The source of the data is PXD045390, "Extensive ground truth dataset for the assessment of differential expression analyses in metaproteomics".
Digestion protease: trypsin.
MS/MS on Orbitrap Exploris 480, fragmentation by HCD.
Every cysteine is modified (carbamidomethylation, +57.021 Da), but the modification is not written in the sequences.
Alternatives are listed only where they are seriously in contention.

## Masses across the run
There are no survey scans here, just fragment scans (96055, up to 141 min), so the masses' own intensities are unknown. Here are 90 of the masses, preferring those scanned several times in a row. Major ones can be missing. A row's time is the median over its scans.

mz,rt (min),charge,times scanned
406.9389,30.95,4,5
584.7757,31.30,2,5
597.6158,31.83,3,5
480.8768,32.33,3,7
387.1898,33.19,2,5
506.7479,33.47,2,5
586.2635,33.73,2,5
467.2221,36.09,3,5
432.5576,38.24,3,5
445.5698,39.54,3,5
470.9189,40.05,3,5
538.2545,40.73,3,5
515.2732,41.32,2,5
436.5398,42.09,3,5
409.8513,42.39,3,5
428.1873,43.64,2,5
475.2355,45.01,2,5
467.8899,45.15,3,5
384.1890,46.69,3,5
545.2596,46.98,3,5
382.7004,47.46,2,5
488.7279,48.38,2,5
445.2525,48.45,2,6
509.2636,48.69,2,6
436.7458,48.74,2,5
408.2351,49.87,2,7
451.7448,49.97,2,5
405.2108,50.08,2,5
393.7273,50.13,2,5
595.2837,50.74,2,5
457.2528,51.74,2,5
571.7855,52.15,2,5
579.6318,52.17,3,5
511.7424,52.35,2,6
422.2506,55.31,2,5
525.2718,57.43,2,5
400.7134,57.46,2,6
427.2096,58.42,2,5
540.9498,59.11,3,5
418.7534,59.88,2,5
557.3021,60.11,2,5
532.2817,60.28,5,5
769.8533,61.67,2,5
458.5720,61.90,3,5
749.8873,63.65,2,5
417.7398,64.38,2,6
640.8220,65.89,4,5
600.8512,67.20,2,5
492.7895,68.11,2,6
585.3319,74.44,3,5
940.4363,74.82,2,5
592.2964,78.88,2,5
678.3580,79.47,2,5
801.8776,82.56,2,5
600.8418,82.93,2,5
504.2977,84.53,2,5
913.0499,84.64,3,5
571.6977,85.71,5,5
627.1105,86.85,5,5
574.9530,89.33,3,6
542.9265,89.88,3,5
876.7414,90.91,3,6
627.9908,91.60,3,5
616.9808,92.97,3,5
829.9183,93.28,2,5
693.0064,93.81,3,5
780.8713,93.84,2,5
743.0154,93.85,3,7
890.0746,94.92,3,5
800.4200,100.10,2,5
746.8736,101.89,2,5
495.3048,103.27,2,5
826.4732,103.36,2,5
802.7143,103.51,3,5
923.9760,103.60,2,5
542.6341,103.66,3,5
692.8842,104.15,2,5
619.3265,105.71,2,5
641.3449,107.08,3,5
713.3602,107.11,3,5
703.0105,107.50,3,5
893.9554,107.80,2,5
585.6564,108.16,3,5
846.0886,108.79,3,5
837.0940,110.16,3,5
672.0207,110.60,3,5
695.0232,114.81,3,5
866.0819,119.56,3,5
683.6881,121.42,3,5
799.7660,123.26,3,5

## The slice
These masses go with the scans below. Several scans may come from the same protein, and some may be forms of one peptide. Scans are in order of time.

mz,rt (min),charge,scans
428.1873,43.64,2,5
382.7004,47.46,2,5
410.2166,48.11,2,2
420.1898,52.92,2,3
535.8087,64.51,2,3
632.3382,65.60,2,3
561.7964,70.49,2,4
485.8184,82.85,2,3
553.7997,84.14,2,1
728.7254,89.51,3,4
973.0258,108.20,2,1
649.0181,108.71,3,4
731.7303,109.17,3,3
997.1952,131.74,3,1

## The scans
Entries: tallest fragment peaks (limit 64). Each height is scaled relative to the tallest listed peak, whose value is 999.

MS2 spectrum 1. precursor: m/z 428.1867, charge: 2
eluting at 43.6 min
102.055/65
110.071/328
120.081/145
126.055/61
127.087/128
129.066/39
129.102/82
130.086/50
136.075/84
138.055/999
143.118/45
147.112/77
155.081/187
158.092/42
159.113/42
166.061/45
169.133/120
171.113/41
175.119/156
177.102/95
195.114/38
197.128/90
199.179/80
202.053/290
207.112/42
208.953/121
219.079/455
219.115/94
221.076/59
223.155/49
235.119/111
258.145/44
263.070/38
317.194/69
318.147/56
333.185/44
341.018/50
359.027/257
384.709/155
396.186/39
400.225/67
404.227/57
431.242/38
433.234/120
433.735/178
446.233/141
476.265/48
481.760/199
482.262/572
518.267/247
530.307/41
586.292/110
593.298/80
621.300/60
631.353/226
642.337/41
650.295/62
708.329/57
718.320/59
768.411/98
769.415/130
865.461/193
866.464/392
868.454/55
Putative peptide: M[Oxidation]DFEAAR [0.90]
Assignments: immonium E at 102.055; immonium F at 120.081; y1-NH3 at 158.092; y1 at 175.119; b2 at 263.070; y3 at 317.194; prec-CH4SO++ at 396.186; y4 at 446.233; y5 at 593.298; y6 at 708.329
Probably mixed in: AM[Oxidation]VPPHINAGTR, 3+, precursor 427.22. Ions: b2 at 219.079; b3 at 318.147; y3 at 333.185; y4 at 404.227; y5 at 518.267; y6 at 631.353; y7 at 768.411; y8 at 865.461

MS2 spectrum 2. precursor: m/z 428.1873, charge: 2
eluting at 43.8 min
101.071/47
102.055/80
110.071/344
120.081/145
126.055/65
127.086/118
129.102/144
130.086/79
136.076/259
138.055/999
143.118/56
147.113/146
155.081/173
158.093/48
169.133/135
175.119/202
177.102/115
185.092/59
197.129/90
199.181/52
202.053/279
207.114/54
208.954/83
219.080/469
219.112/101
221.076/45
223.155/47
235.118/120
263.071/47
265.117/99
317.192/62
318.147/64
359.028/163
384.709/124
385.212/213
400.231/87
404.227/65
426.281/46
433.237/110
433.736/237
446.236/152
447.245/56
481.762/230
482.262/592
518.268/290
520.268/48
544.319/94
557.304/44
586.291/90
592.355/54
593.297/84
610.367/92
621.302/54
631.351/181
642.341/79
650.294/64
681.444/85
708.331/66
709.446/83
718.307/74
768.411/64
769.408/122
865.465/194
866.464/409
The same precursor as scan 1 and at about the same time. Recurring here: scan 1's b2, y1, y3, y4, y5 and y6.
Putative peptide: M[Oxidation]DFEAAR [0.90]
Assignments: immonium E at 102.055; immonium F at 120.081; y1-NH3 at 158.093; y1 at 175.119; b2 at 263.071; y3 at 317.192; y4 at 446.236; y5 at 593.297; y6 at 708.331
Probably mixed in: AM[Oxidation]VPPHINAGTR, 3+, precursor 427.22. Ions: b2 at 219.080; b3 at 318.147; y4 at 404.227; y5 at 518.268; y6 at 631.351; y7 at 768.411; y8 at 865.465

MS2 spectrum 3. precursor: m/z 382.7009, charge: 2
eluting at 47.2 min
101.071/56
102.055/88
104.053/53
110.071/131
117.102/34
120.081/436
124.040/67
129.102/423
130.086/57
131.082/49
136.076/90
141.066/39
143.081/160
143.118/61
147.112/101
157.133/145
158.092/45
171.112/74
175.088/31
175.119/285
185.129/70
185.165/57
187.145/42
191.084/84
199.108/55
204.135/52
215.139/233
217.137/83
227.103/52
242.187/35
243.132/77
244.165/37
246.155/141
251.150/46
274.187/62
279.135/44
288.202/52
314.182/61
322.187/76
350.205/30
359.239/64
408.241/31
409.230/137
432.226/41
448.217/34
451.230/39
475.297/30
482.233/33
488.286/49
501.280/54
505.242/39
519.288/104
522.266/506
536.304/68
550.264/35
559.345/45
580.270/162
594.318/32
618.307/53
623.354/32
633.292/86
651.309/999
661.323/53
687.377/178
Putative peptide: no reliable match

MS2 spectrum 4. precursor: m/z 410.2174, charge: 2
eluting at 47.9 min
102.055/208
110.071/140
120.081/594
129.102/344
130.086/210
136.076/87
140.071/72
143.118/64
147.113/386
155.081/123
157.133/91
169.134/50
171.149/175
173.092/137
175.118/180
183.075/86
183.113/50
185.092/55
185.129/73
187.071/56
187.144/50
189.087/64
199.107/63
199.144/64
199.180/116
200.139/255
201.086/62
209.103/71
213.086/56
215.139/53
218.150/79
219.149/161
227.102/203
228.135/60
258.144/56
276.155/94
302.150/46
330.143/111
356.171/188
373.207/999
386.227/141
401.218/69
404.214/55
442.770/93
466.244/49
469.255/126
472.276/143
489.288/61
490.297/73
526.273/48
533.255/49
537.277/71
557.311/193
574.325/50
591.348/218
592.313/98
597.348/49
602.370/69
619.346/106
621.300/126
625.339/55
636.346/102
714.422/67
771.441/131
Putative peptide: EAFVPEK [0.99]
Assignments: a1 at 102.055; immonium F at 120.081; y1-H2O at 129.102; y1-NH3 at 130.086; y1 at 147.113; a2 at 173.092; b2-H2O at 183.075; b2 at 201.086; y2-H2O at 258.144; y2 at 276.155; b3-H2O at 330.143; y3 at 373.207; y4 at 472.276; y5 at 619.346

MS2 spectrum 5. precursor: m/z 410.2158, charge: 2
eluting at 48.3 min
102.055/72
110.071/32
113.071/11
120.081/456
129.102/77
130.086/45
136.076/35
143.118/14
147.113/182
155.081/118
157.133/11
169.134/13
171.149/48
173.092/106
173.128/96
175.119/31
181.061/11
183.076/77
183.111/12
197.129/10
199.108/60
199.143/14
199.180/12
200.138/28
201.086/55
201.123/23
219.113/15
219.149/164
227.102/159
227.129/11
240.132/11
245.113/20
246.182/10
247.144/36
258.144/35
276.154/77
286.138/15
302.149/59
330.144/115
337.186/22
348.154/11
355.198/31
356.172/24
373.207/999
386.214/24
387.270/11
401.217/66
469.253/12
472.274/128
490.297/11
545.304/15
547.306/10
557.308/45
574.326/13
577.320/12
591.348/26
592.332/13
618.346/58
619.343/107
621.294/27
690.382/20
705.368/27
Same precursor as scan 4 and at about the same time. The peaks in common include scan 4's b2, y1, y2, y3, y4 and y5.
Putative peptide: EAFVPEK [0.99]
Assignments: a1 at 102.055; immonium F at 120.081; y1-H2O at 129.102; y1-NH3 at 130.086; y1 at 147.113; VP-CO internal at 169.134; a2 at 173.092; b2-H2O at 183.076; VP internal at 197.129; PE-CO internal at 199.108; b2 at 201.086; AF internal at 219.113; FV-CO internal at 219.149; PE internal at 227.102; FV internal at 247.144; y2-H2O at 258.144; y2 at 276.154; b3-H2O at 330.144; b3 at 348.154; y3-H2O at 355.198; y3 at 373.207; y4 at 472.274; y5 at 619.343; y6 at 690.382

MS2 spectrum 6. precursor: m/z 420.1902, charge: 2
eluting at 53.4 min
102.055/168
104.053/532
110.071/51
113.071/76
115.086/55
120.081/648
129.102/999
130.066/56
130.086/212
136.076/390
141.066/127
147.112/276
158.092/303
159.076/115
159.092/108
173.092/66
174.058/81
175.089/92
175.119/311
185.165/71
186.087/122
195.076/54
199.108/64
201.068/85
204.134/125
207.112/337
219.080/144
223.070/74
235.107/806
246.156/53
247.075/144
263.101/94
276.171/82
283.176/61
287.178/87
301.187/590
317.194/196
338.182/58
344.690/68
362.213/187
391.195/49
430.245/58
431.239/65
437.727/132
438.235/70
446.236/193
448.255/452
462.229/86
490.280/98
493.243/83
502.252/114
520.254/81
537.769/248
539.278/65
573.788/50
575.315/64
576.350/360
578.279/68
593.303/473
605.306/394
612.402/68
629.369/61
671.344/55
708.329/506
Compared with scan 1, the neutral mass is about 15.99 Da lighter. Recurring here: that scan's y1, y3, y4, y5 and y6. Moved by the same mass: scan 1's b2 to 247.075.
Putative peptide: MDFEAAR [0.99]
Assignments: immonium E at 102.055; immonium M at 104.053; immonium F at 120.081; y1-NH3 at 158.092; y1 at 175.119; a2 at 219.080; y2 at 246.156; b2 at 247.075; y3 at 317.194; y4 at 446.236; y5 at 593.303; y6 at 708.329

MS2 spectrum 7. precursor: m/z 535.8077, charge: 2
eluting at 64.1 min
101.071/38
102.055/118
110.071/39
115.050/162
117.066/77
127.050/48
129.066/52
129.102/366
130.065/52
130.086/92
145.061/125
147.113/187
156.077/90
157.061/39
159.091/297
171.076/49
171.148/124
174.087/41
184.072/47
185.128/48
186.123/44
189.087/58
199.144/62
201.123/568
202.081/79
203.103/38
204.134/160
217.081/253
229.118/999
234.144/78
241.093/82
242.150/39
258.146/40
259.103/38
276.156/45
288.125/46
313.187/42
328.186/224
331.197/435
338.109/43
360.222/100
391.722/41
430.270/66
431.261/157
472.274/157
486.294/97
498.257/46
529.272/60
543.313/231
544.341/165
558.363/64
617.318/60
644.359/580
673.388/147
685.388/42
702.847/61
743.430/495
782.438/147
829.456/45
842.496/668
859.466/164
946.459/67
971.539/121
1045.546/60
Putative peptide: VEVVTGPLEK [0.99]
Assignments: immonium E at 102.055; y1-H2O at 129.102; y1-NH3 at 130.086; y1 at 147.113; VV-CO internal at 171.148; VV internal at 199.144; a2 at 201.123; b2 at 229.118; y2-H2O at 258.146; y2 at 276.156; b3 at 328.186; y4 at 486.294; y5 at 543.313; y6 at 644.359; y7 at 743.430; y8 at 842.496; y9 at 971.539
Probably mixed in: GGSGNSTWWDKVPSK, 3+, precursor 535.93. Ions: b2 at 115.050; b3 at 202.081; y2 at 234.144; b4 at 259.103; y3 at 331.197; y5 at 558.363; y6 at 673.388; y7 at 859.466; y8 at 1045.546

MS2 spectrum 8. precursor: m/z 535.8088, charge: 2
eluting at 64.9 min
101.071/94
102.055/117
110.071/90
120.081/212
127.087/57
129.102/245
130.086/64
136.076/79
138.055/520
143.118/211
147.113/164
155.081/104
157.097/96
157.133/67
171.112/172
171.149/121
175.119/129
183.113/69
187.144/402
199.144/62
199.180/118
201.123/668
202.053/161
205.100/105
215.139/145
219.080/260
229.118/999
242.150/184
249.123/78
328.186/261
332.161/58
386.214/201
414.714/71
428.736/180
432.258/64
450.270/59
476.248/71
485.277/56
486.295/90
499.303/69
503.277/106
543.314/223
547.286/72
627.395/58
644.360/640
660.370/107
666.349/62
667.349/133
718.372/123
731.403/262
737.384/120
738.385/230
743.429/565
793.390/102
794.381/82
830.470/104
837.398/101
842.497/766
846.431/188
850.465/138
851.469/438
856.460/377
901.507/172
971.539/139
The same precursor as scan 7. The peaks in common include scan 7's b3, y1, y4, y5, y6, y7, y8 and y9.
Putative peptide: VEVVTGPLEK [0.99]
Assignments: immonium E at 102.055; y1-H2O at 129.102; y1-NH3 at 130.086; y1 at 147.113; a2 at 201.123; b2 at 229.118; b3 at 328.186; y4 at 486.295; y5 at 543.314; y6 at 644.360; y7 at 743.429; y8 at 842.497; y9 at 971.539
Probably mixed in: AM[Oxidation]LATDGFVK, 2+, precursor 534.77. Ions: b2 at 219.080; b3 at 332.161; y4 at 450.270; y6 at 666.349; y7 at 737.384; y8 at 850.465

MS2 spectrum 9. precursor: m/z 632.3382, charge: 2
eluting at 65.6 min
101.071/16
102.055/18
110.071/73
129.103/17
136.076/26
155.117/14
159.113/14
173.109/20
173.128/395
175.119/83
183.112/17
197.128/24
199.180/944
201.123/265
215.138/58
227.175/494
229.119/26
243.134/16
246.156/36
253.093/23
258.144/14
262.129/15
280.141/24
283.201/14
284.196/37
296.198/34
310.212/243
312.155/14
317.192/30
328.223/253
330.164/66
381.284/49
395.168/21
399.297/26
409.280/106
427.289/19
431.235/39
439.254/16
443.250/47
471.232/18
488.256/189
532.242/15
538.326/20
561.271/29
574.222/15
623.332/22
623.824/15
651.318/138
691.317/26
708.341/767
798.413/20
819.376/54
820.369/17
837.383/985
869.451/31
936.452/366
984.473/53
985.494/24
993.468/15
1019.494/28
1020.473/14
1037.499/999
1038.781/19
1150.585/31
Putative peptide: LITVEGYGNAAR [0.99]
Assignments: immonium E at 102.055; immonium Y at 136.076; TV-CO internal at 173.128; y1 at 175.119; TV-H2O internal at 183.112; IT-H2O internal at 197.128; a2 at 199.180; TV internal at 201.123; IT internal at 215.138; b2 at 227.175; VE internal at 229.119; y2 at 246.156; b3-H2O at 310.212; TVE-H2O internal at 312.155; y3 at 317.192; b3 at 328.223; TVE internal at 330.164; a4 at 399.297; b4-H2O at 409.280; b4 at 427.289; y4 at 431.235; ITVE internal at 443.250; y5-NH3 at 471.232; y5 at 488.256; b5-H2O at 538.326; prec-H2O++ at 623.332; prec-NH3++ at 623.824; y6 at 651.318; y7-NH3 at 691.317; y7 at 708.341; y8-H2O at 819.376; y8 at 837.383; y9 at 936.452; y10-H2O at 1019.494; y10-NH3 at 1020.473; y10 at 1037.499; y11 at 1150.585

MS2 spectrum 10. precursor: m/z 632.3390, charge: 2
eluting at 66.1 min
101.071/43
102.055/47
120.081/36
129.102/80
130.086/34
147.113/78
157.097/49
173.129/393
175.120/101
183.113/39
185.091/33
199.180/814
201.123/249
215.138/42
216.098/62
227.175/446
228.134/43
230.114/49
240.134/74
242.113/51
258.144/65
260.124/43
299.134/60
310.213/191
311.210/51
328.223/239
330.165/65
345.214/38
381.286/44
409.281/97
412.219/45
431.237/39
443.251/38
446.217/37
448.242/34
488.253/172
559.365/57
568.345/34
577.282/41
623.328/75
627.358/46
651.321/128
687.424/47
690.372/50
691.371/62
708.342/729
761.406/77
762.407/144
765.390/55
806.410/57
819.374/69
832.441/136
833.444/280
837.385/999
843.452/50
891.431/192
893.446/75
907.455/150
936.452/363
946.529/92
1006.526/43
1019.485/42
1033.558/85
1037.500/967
The same precursor as scan 9 and at about the same time. The peaks in common include that scan's y1, y4, y5, y6, y7, y8, y9 and y10.
Putative peptide: LITVEGYGNAAR [0.99]
Assignments: immonium E at 102.055; TV-CO internal at 173.129; y1 at 175.120; TV-H2O internal at 183.113; a2 at 199.180; TV internal at 201.123; IT internal at 215.138; b2 at 227.175; b3-H2O at 310.213; b3 at 328.223; TVE internal at 330.165; b4-H2O at 409.281; y4 at 431.237; ITVE internal at 443.251; y5 at 488.253; prec-H2O++ at 623.328; y6 at 651.321; y7 at 708.342; y8-H2O at 819.374; b8 at 833.444; y8 at 837.385; y9 at 936.452; y10-H2O at 1019.485; y10 at 1037.500
Probably mixed in: AGTSLAALETAEK, 2+, precursor 631.34. Ions: y1 at 147.113; b3 at 230.114; y4 at 448.242; y5 at 577.282; y6 at 690.372; y7 at 761.406; y8 at 832.441

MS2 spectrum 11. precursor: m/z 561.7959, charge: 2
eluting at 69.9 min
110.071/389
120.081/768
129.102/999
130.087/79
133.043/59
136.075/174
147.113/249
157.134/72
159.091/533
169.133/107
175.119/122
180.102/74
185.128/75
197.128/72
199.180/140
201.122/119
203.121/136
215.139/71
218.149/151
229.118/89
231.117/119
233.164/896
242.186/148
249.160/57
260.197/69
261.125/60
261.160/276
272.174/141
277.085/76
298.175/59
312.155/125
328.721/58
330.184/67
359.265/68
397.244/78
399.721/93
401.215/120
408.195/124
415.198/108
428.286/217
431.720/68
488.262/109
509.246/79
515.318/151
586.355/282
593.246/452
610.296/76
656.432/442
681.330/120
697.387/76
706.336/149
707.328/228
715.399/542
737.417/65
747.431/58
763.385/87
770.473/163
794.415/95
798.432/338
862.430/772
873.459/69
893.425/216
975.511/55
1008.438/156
Putative peptide: FLM[Oxidation]EASPLAK [0.99]
Assignments: immonium F at 120.081; y1-H2O at 129.102; y1-NH3 at 130.087; y1 at 147.113; LA-CO internal at 157.134; LA internal at 185.128; y2-NH3 at 201.122; y2 at 218.149; a2 at 233.164; y5-H2O++ at 249.160; LM[Oxidation] internal at 261.125; b2 at 261.160; M[Oxidation]E internal at 277.085; SPL internal at 298.175; y8-CH4SO++ at 399.721; b3 at 408.195; y4 at 428.286; y8++ at 431.720; y9++ at 488.262; y5 at 515.318; y6 at 586.355; y7-H2O at 697.387; y7 at 715.399; y8-CH4SO at 798.432; y8 at 862.430; y9 at 975.511

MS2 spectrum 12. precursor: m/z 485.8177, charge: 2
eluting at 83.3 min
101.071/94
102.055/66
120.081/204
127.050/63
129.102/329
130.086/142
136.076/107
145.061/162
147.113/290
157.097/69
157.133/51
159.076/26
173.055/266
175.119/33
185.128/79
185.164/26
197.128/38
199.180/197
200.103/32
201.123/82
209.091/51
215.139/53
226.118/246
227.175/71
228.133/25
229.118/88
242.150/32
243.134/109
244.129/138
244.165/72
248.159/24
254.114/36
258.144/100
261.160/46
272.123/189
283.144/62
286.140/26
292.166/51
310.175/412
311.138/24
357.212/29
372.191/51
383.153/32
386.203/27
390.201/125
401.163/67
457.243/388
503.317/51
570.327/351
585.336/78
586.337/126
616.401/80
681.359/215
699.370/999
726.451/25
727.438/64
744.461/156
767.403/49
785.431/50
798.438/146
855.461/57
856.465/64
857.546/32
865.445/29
Putative peptide: LLQLAAITK [0.99]
Assignments: immonium Q at 101.071; y1-H2O at 129.102; y1-NH3 at 130.086; y1 at 147.113; a2 at 199.180; b2 at 227.175; y2 at 248.159; y5 at 503.317; y6 at 616.401; y7-H2O at 726.451; y7-NH3 at 727.438; y7 at 744.461; y8 at 857.546
Probably mixed in: DGVEIFYK, 2+, precursor 485.75. Ions: b2 at 173.055; b3 at 272.123; y2 at 310.175; b4 at 401.163; y3 at 457.243; y4 at 570.327; y5 at 699.370; y6 at 798.438; y7 at 855.461

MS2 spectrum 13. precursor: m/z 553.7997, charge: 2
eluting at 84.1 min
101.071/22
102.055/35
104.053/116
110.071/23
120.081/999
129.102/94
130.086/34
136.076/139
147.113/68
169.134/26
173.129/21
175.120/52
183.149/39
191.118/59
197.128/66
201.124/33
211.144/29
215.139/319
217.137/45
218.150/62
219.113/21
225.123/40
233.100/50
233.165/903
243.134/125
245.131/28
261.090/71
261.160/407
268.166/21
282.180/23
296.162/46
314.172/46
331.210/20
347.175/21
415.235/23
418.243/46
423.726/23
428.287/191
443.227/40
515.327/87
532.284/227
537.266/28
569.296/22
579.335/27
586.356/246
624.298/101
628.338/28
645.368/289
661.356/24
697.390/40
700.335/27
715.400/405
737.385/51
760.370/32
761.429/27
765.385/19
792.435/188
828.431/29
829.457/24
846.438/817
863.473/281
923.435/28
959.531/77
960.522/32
Relative to scan 11, this peptide measures about 15.99 Da lighter. Recurring here: scan 11's b2, y1, y2, y4, y6 and y7. Shifted by that mass, divided by the ion's charge: that scan's y8 to 846.438, y8++ to 423.726, y9 to 959.531.
Putative peptide: FLMEASPLAK [0.99]
Assignments: immonium E at 102.055; immonium M at 104.053; immonium F at 120.081; y1-H2O at 129.102; y1-NH3 at 130.086; y1 at 147.113; PL-CO internal at 183.149; y2-NH3 at 201.124; PL internal at 211.144; LM-CO internal at 217.137; y2 at 218.150; a2 at 233.165; LM internal at 245.131; ME internal at 261.090; b2 at 261.160; PLA internal at 282.180; y8++ at 423.726; y4 at 428.287; y6 at 586.356; y7-H2O at 697.390; y7 at 715.400; y8-H2O at 828.431; y8 at 846.438; y9 at 959.531
Probably mixed in: ELAFLNSGVR, 2+, precursor 553.30. Ions: y1 at 175.120; b2 at 243.134; b3 at 314.172; y3 at 331.210; y4 at 418.243; y5 at 532.284; y6 at 645.368; y7 at 792.435; y8 at 863.473

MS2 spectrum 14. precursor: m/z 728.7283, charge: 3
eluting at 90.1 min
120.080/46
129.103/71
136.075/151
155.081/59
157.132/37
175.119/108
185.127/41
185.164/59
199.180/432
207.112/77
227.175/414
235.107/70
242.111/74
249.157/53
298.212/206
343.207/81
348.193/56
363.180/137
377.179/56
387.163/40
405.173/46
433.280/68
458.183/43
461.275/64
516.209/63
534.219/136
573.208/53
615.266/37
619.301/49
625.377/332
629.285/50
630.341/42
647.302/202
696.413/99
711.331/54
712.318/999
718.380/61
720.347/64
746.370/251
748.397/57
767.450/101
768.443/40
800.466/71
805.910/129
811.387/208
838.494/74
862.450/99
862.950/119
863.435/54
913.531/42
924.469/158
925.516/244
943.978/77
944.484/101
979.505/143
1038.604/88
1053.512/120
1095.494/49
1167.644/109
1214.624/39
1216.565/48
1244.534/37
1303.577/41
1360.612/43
Putative peptide: LLAYIDNDVEISAAAPGKPAR [0.99]
Assignments: immonium Y at 136.075; PG internal at 155.081; LA-CO internal at 157.132; y1 at 175.119; LA internal at 185.127; a2 at 199.180; AY-CO internal at 207.112; b2 at 227.175; AY internal at 235.107; b3 at 298.212; y3 at 343.207; LAY internal at 348.193; a4 at 433.280; b4 at 461.275; y6 at 625.377; y7 at 696.413; y15++ at 748.397; y8 at 767.450; y16++ at 805.910; y9 at 838.494; y17++ at 862.450; y17++ 13C at 862.950; y10 at 925.516; y18++ at 943.978; y18++ 13C at 944.484; y19++ at 979.505; y11 at 1038.604; y12 at 1167.644

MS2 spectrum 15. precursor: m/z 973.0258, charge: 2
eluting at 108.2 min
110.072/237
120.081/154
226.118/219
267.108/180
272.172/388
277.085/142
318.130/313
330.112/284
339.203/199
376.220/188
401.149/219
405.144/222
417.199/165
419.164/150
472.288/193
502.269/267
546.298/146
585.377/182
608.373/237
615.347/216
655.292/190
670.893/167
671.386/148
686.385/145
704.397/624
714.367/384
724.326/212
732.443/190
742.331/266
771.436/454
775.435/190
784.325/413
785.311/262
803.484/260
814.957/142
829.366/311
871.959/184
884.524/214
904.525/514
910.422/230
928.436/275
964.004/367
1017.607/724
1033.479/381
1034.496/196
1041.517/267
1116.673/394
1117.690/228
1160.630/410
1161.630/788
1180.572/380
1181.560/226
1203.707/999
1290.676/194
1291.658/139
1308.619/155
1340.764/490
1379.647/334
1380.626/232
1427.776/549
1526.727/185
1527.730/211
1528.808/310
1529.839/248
Putative peptide: TTDVTSHSVLTAFLTVPR [0.99]
Assignments: immonium H at 110.072; immonium F at 120.081; y2 at 272.172; b3 at 318.130; b4 at 417.199; y4 at 472.288; y5 at 585.377; y12++ at 670.893; b7-H2O at 724.326; y6 at 732.443; b7 at 742.331; y7 at 803.484; b8 at 829.366; y8 at 904.525; b9-H2O at 910.422; b9 at 928.436; prec-H2O++ at 964.004; y9 at 1017.607; b10 at 1041.517; y10 at 1116.673; y11 at 1203.707; y12 at 1340.764; y13 at 1427.776

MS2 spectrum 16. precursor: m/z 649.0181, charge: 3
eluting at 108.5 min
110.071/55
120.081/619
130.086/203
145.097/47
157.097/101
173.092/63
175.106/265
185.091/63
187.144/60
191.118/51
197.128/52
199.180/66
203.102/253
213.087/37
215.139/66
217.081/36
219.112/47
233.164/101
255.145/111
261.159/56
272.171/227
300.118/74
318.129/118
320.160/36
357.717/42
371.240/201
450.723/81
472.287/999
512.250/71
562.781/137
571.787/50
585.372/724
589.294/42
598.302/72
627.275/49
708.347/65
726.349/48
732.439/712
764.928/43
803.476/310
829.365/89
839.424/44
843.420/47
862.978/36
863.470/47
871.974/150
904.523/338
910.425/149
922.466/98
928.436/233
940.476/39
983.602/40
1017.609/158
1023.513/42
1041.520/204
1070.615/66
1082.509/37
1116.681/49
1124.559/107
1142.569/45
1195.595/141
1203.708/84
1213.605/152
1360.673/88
Same neutral mass as scan 15, in a different charge state and at about the same time. The peaks in common include scan 15's y4, y5, y6, y7, y8, y9, y10 and y11.
Putative peptide: TTDVTSHSVLTAFLTVPR [0.99]
Assignments: immonium H at 110.071; immonium F at 120.081; TA-CO internal at 145.097; TA internal at 173.092; a2 at 175.106; b2-H2O at 185.091; LT-CO internal at 187.144; AF-CO internal at 191.118; VP internal at 197.128; b2 at 203.102; LT internal at 215.139; TD internal at 217.081; AF internal at 219.112; FL-CO internal at 233.164; y2-NH3 at 255.145; FL internal at 261.159; y2 at 272.171; b3-H2O at 300.118; b3 at 318.129; TAF internal at 320.160; y6-H2O++ at 357.717; y3 at 371.240; y4 at 472.287; b11-H2O++ at 562.781; b11++ at 571.787; y5 at 585.372; b12-H2O++ at 598.302; y6 at 732.439; y14++ at 764.928; y7 at 803.476; b8 at 829.365; y16++ at 871.974; y8 at 904.523; b9-H2O at 910.425; b9 at 928.436; y9 at 1017.609; b10-H2O at 1023.513; b10 at 1041.520; y10 at 1116.681; b11-H2O at 1124.559; b11 at 1142.569; b12-H2O at 1195.595; y11 at 1203.708; b12 at 1213.605; b13 at 1360.673

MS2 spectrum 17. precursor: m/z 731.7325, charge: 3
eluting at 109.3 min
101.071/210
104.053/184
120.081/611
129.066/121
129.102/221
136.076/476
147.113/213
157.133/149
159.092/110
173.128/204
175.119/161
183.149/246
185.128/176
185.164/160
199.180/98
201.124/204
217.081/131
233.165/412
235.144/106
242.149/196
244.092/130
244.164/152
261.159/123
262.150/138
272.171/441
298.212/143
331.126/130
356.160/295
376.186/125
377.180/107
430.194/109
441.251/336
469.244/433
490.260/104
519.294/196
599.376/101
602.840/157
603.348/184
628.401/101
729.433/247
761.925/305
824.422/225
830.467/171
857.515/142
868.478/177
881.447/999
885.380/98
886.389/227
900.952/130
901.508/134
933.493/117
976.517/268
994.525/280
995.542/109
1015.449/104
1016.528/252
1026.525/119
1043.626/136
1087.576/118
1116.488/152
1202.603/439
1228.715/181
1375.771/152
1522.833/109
Putative peptide: GAISENVFFNASVKPLPGFAK [0.99]
Assignments: a2 at 101.071; immonium F at 120.081; b2 at 129.066; y1-H2O at 129.102; y1 at 147.113; y2-NH3 at 201.124; b3 at 242.149; SEN internal at 331.126; SENV internal at 430.194; y5 at 519.294; y7 at 729.433; y14++ at 761.925; y8 at 857.515; y16++ at 868.478; y18++ at 976.517; y10 at 1043.626; y12 at 1228.715; y13 at 1375.771; y14 at 1522.833
Probably mixed in: IFDADANLLLDSR, 2+, precursor 731.89. Ions: y1 at 175.119; b2 at 261.159; y2 at 262.150; b3 at 376.186; y3 at 377.180; y4 at 490.260; y5 at 603.348; y7 at 830.467; y8 at 901.508; y10 at 1087.576; y11 at 1202.603

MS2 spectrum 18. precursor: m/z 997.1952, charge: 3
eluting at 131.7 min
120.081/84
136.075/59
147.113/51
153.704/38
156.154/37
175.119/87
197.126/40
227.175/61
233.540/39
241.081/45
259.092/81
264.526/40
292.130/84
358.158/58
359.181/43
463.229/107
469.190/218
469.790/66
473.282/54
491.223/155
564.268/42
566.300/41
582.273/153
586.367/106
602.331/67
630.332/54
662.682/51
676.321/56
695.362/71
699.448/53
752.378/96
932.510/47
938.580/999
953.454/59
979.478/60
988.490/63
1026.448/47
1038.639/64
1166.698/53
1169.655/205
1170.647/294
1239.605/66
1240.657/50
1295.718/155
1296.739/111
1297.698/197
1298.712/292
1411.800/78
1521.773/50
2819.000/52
Putative peptide: GYAAGAPYDLIFIN[Deamidated]GAVEEVPAALLGQLR [0.80]; else GYAAGAPYDLIFINGAVEEVPAALLGQLR isolated at M+1 [0.10]
The extra dalton could be deamidation or an isotope peak.
Assignments (top candidate): immonium F at 120.081; immonium Y at 136.075; y1 at 175.119; b3 at 292.130; VEE internal at 358.158; a6 at 463.229; y9++ at 469.790; y4 at 473.282; b6 at 491.223; y5 at 586.367; y6 at 699.448; y9 at 938.580; y11 at 1166.698; b12 at 1239.605; y12 at 1295.718

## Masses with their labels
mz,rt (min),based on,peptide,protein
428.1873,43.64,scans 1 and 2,M[Oxidation]DFEAAR,Protein-L-isoaspartate O-methyltransferase (Q1MHN8)
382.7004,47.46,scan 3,no label,-
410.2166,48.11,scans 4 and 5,EAFVPEK,Protein-L-isoaspartate O-methyltransferase (Q1MHN8)
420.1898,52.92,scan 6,MDFEAAR,Protein-L-isoaspartate O-methyltransferase (Q1MHN8)
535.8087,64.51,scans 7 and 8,VEVVTGPLEK,Protein-L-isoaspartate O-methyltransferase (Q1MHN8)
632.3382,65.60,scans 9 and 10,LITVEGYGNAAR,Protein-L-isoaspartate O-methyltransferase (Q1MHN8)
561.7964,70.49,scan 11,FLM[Oxidation]EASPLAK,Protein-L-isoaspartate O-methyltransferase (Q1MHN8)
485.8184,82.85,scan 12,LLQLAAITK,Protein-L-isoaspartate O-methyltransferase (Q1MHN8)
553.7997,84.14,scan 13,FLMEASPLAK,Protein-L-isoaspartate O-methyltransferase (Q1MHN8)
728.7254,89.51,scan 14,LLAYIDNDVEISAAAPGKPAR,Protein-L-isoaspartate O-methyltransferase (Q1MHN8)
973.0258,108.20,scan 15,TTDVTSHSVLTAFLTVPR,Protein-L-isoaspartate O-methyltransferase (Q1MHN8)
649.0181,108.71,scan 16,TTDVTSHSVLTAFLTVPR,Protein-L-isoaspartate O-methyltransferase (Q1MHN8)
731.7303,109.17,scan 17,GAISENVFFNASVKPLPGFAK,Protein-L-isoaspartate O-methyltransferase (Q1MHN8)
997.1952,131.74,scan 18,GYAAGAPYDLIFIN[Deamidated]GAVEEVPAALLGQLR (uncertain),Protein-L-isoaspartate O-methyltransferase (Q1MHN8)

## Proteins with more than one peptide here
- Scans 1, 2, 4, 5, 6, 7, 8, 9, 10, 11, 12, 13, 14, 15, 16, 17 and 18: 10 peptides of Protein-L-isoaspartate O-methyltransferase (RL2033, Q1MHN8, Rhizobium johnstonii). These scans cover residues 2-8, 18-42, 45-84, 132-170, 175-186 and 195-215 of its 221 residues.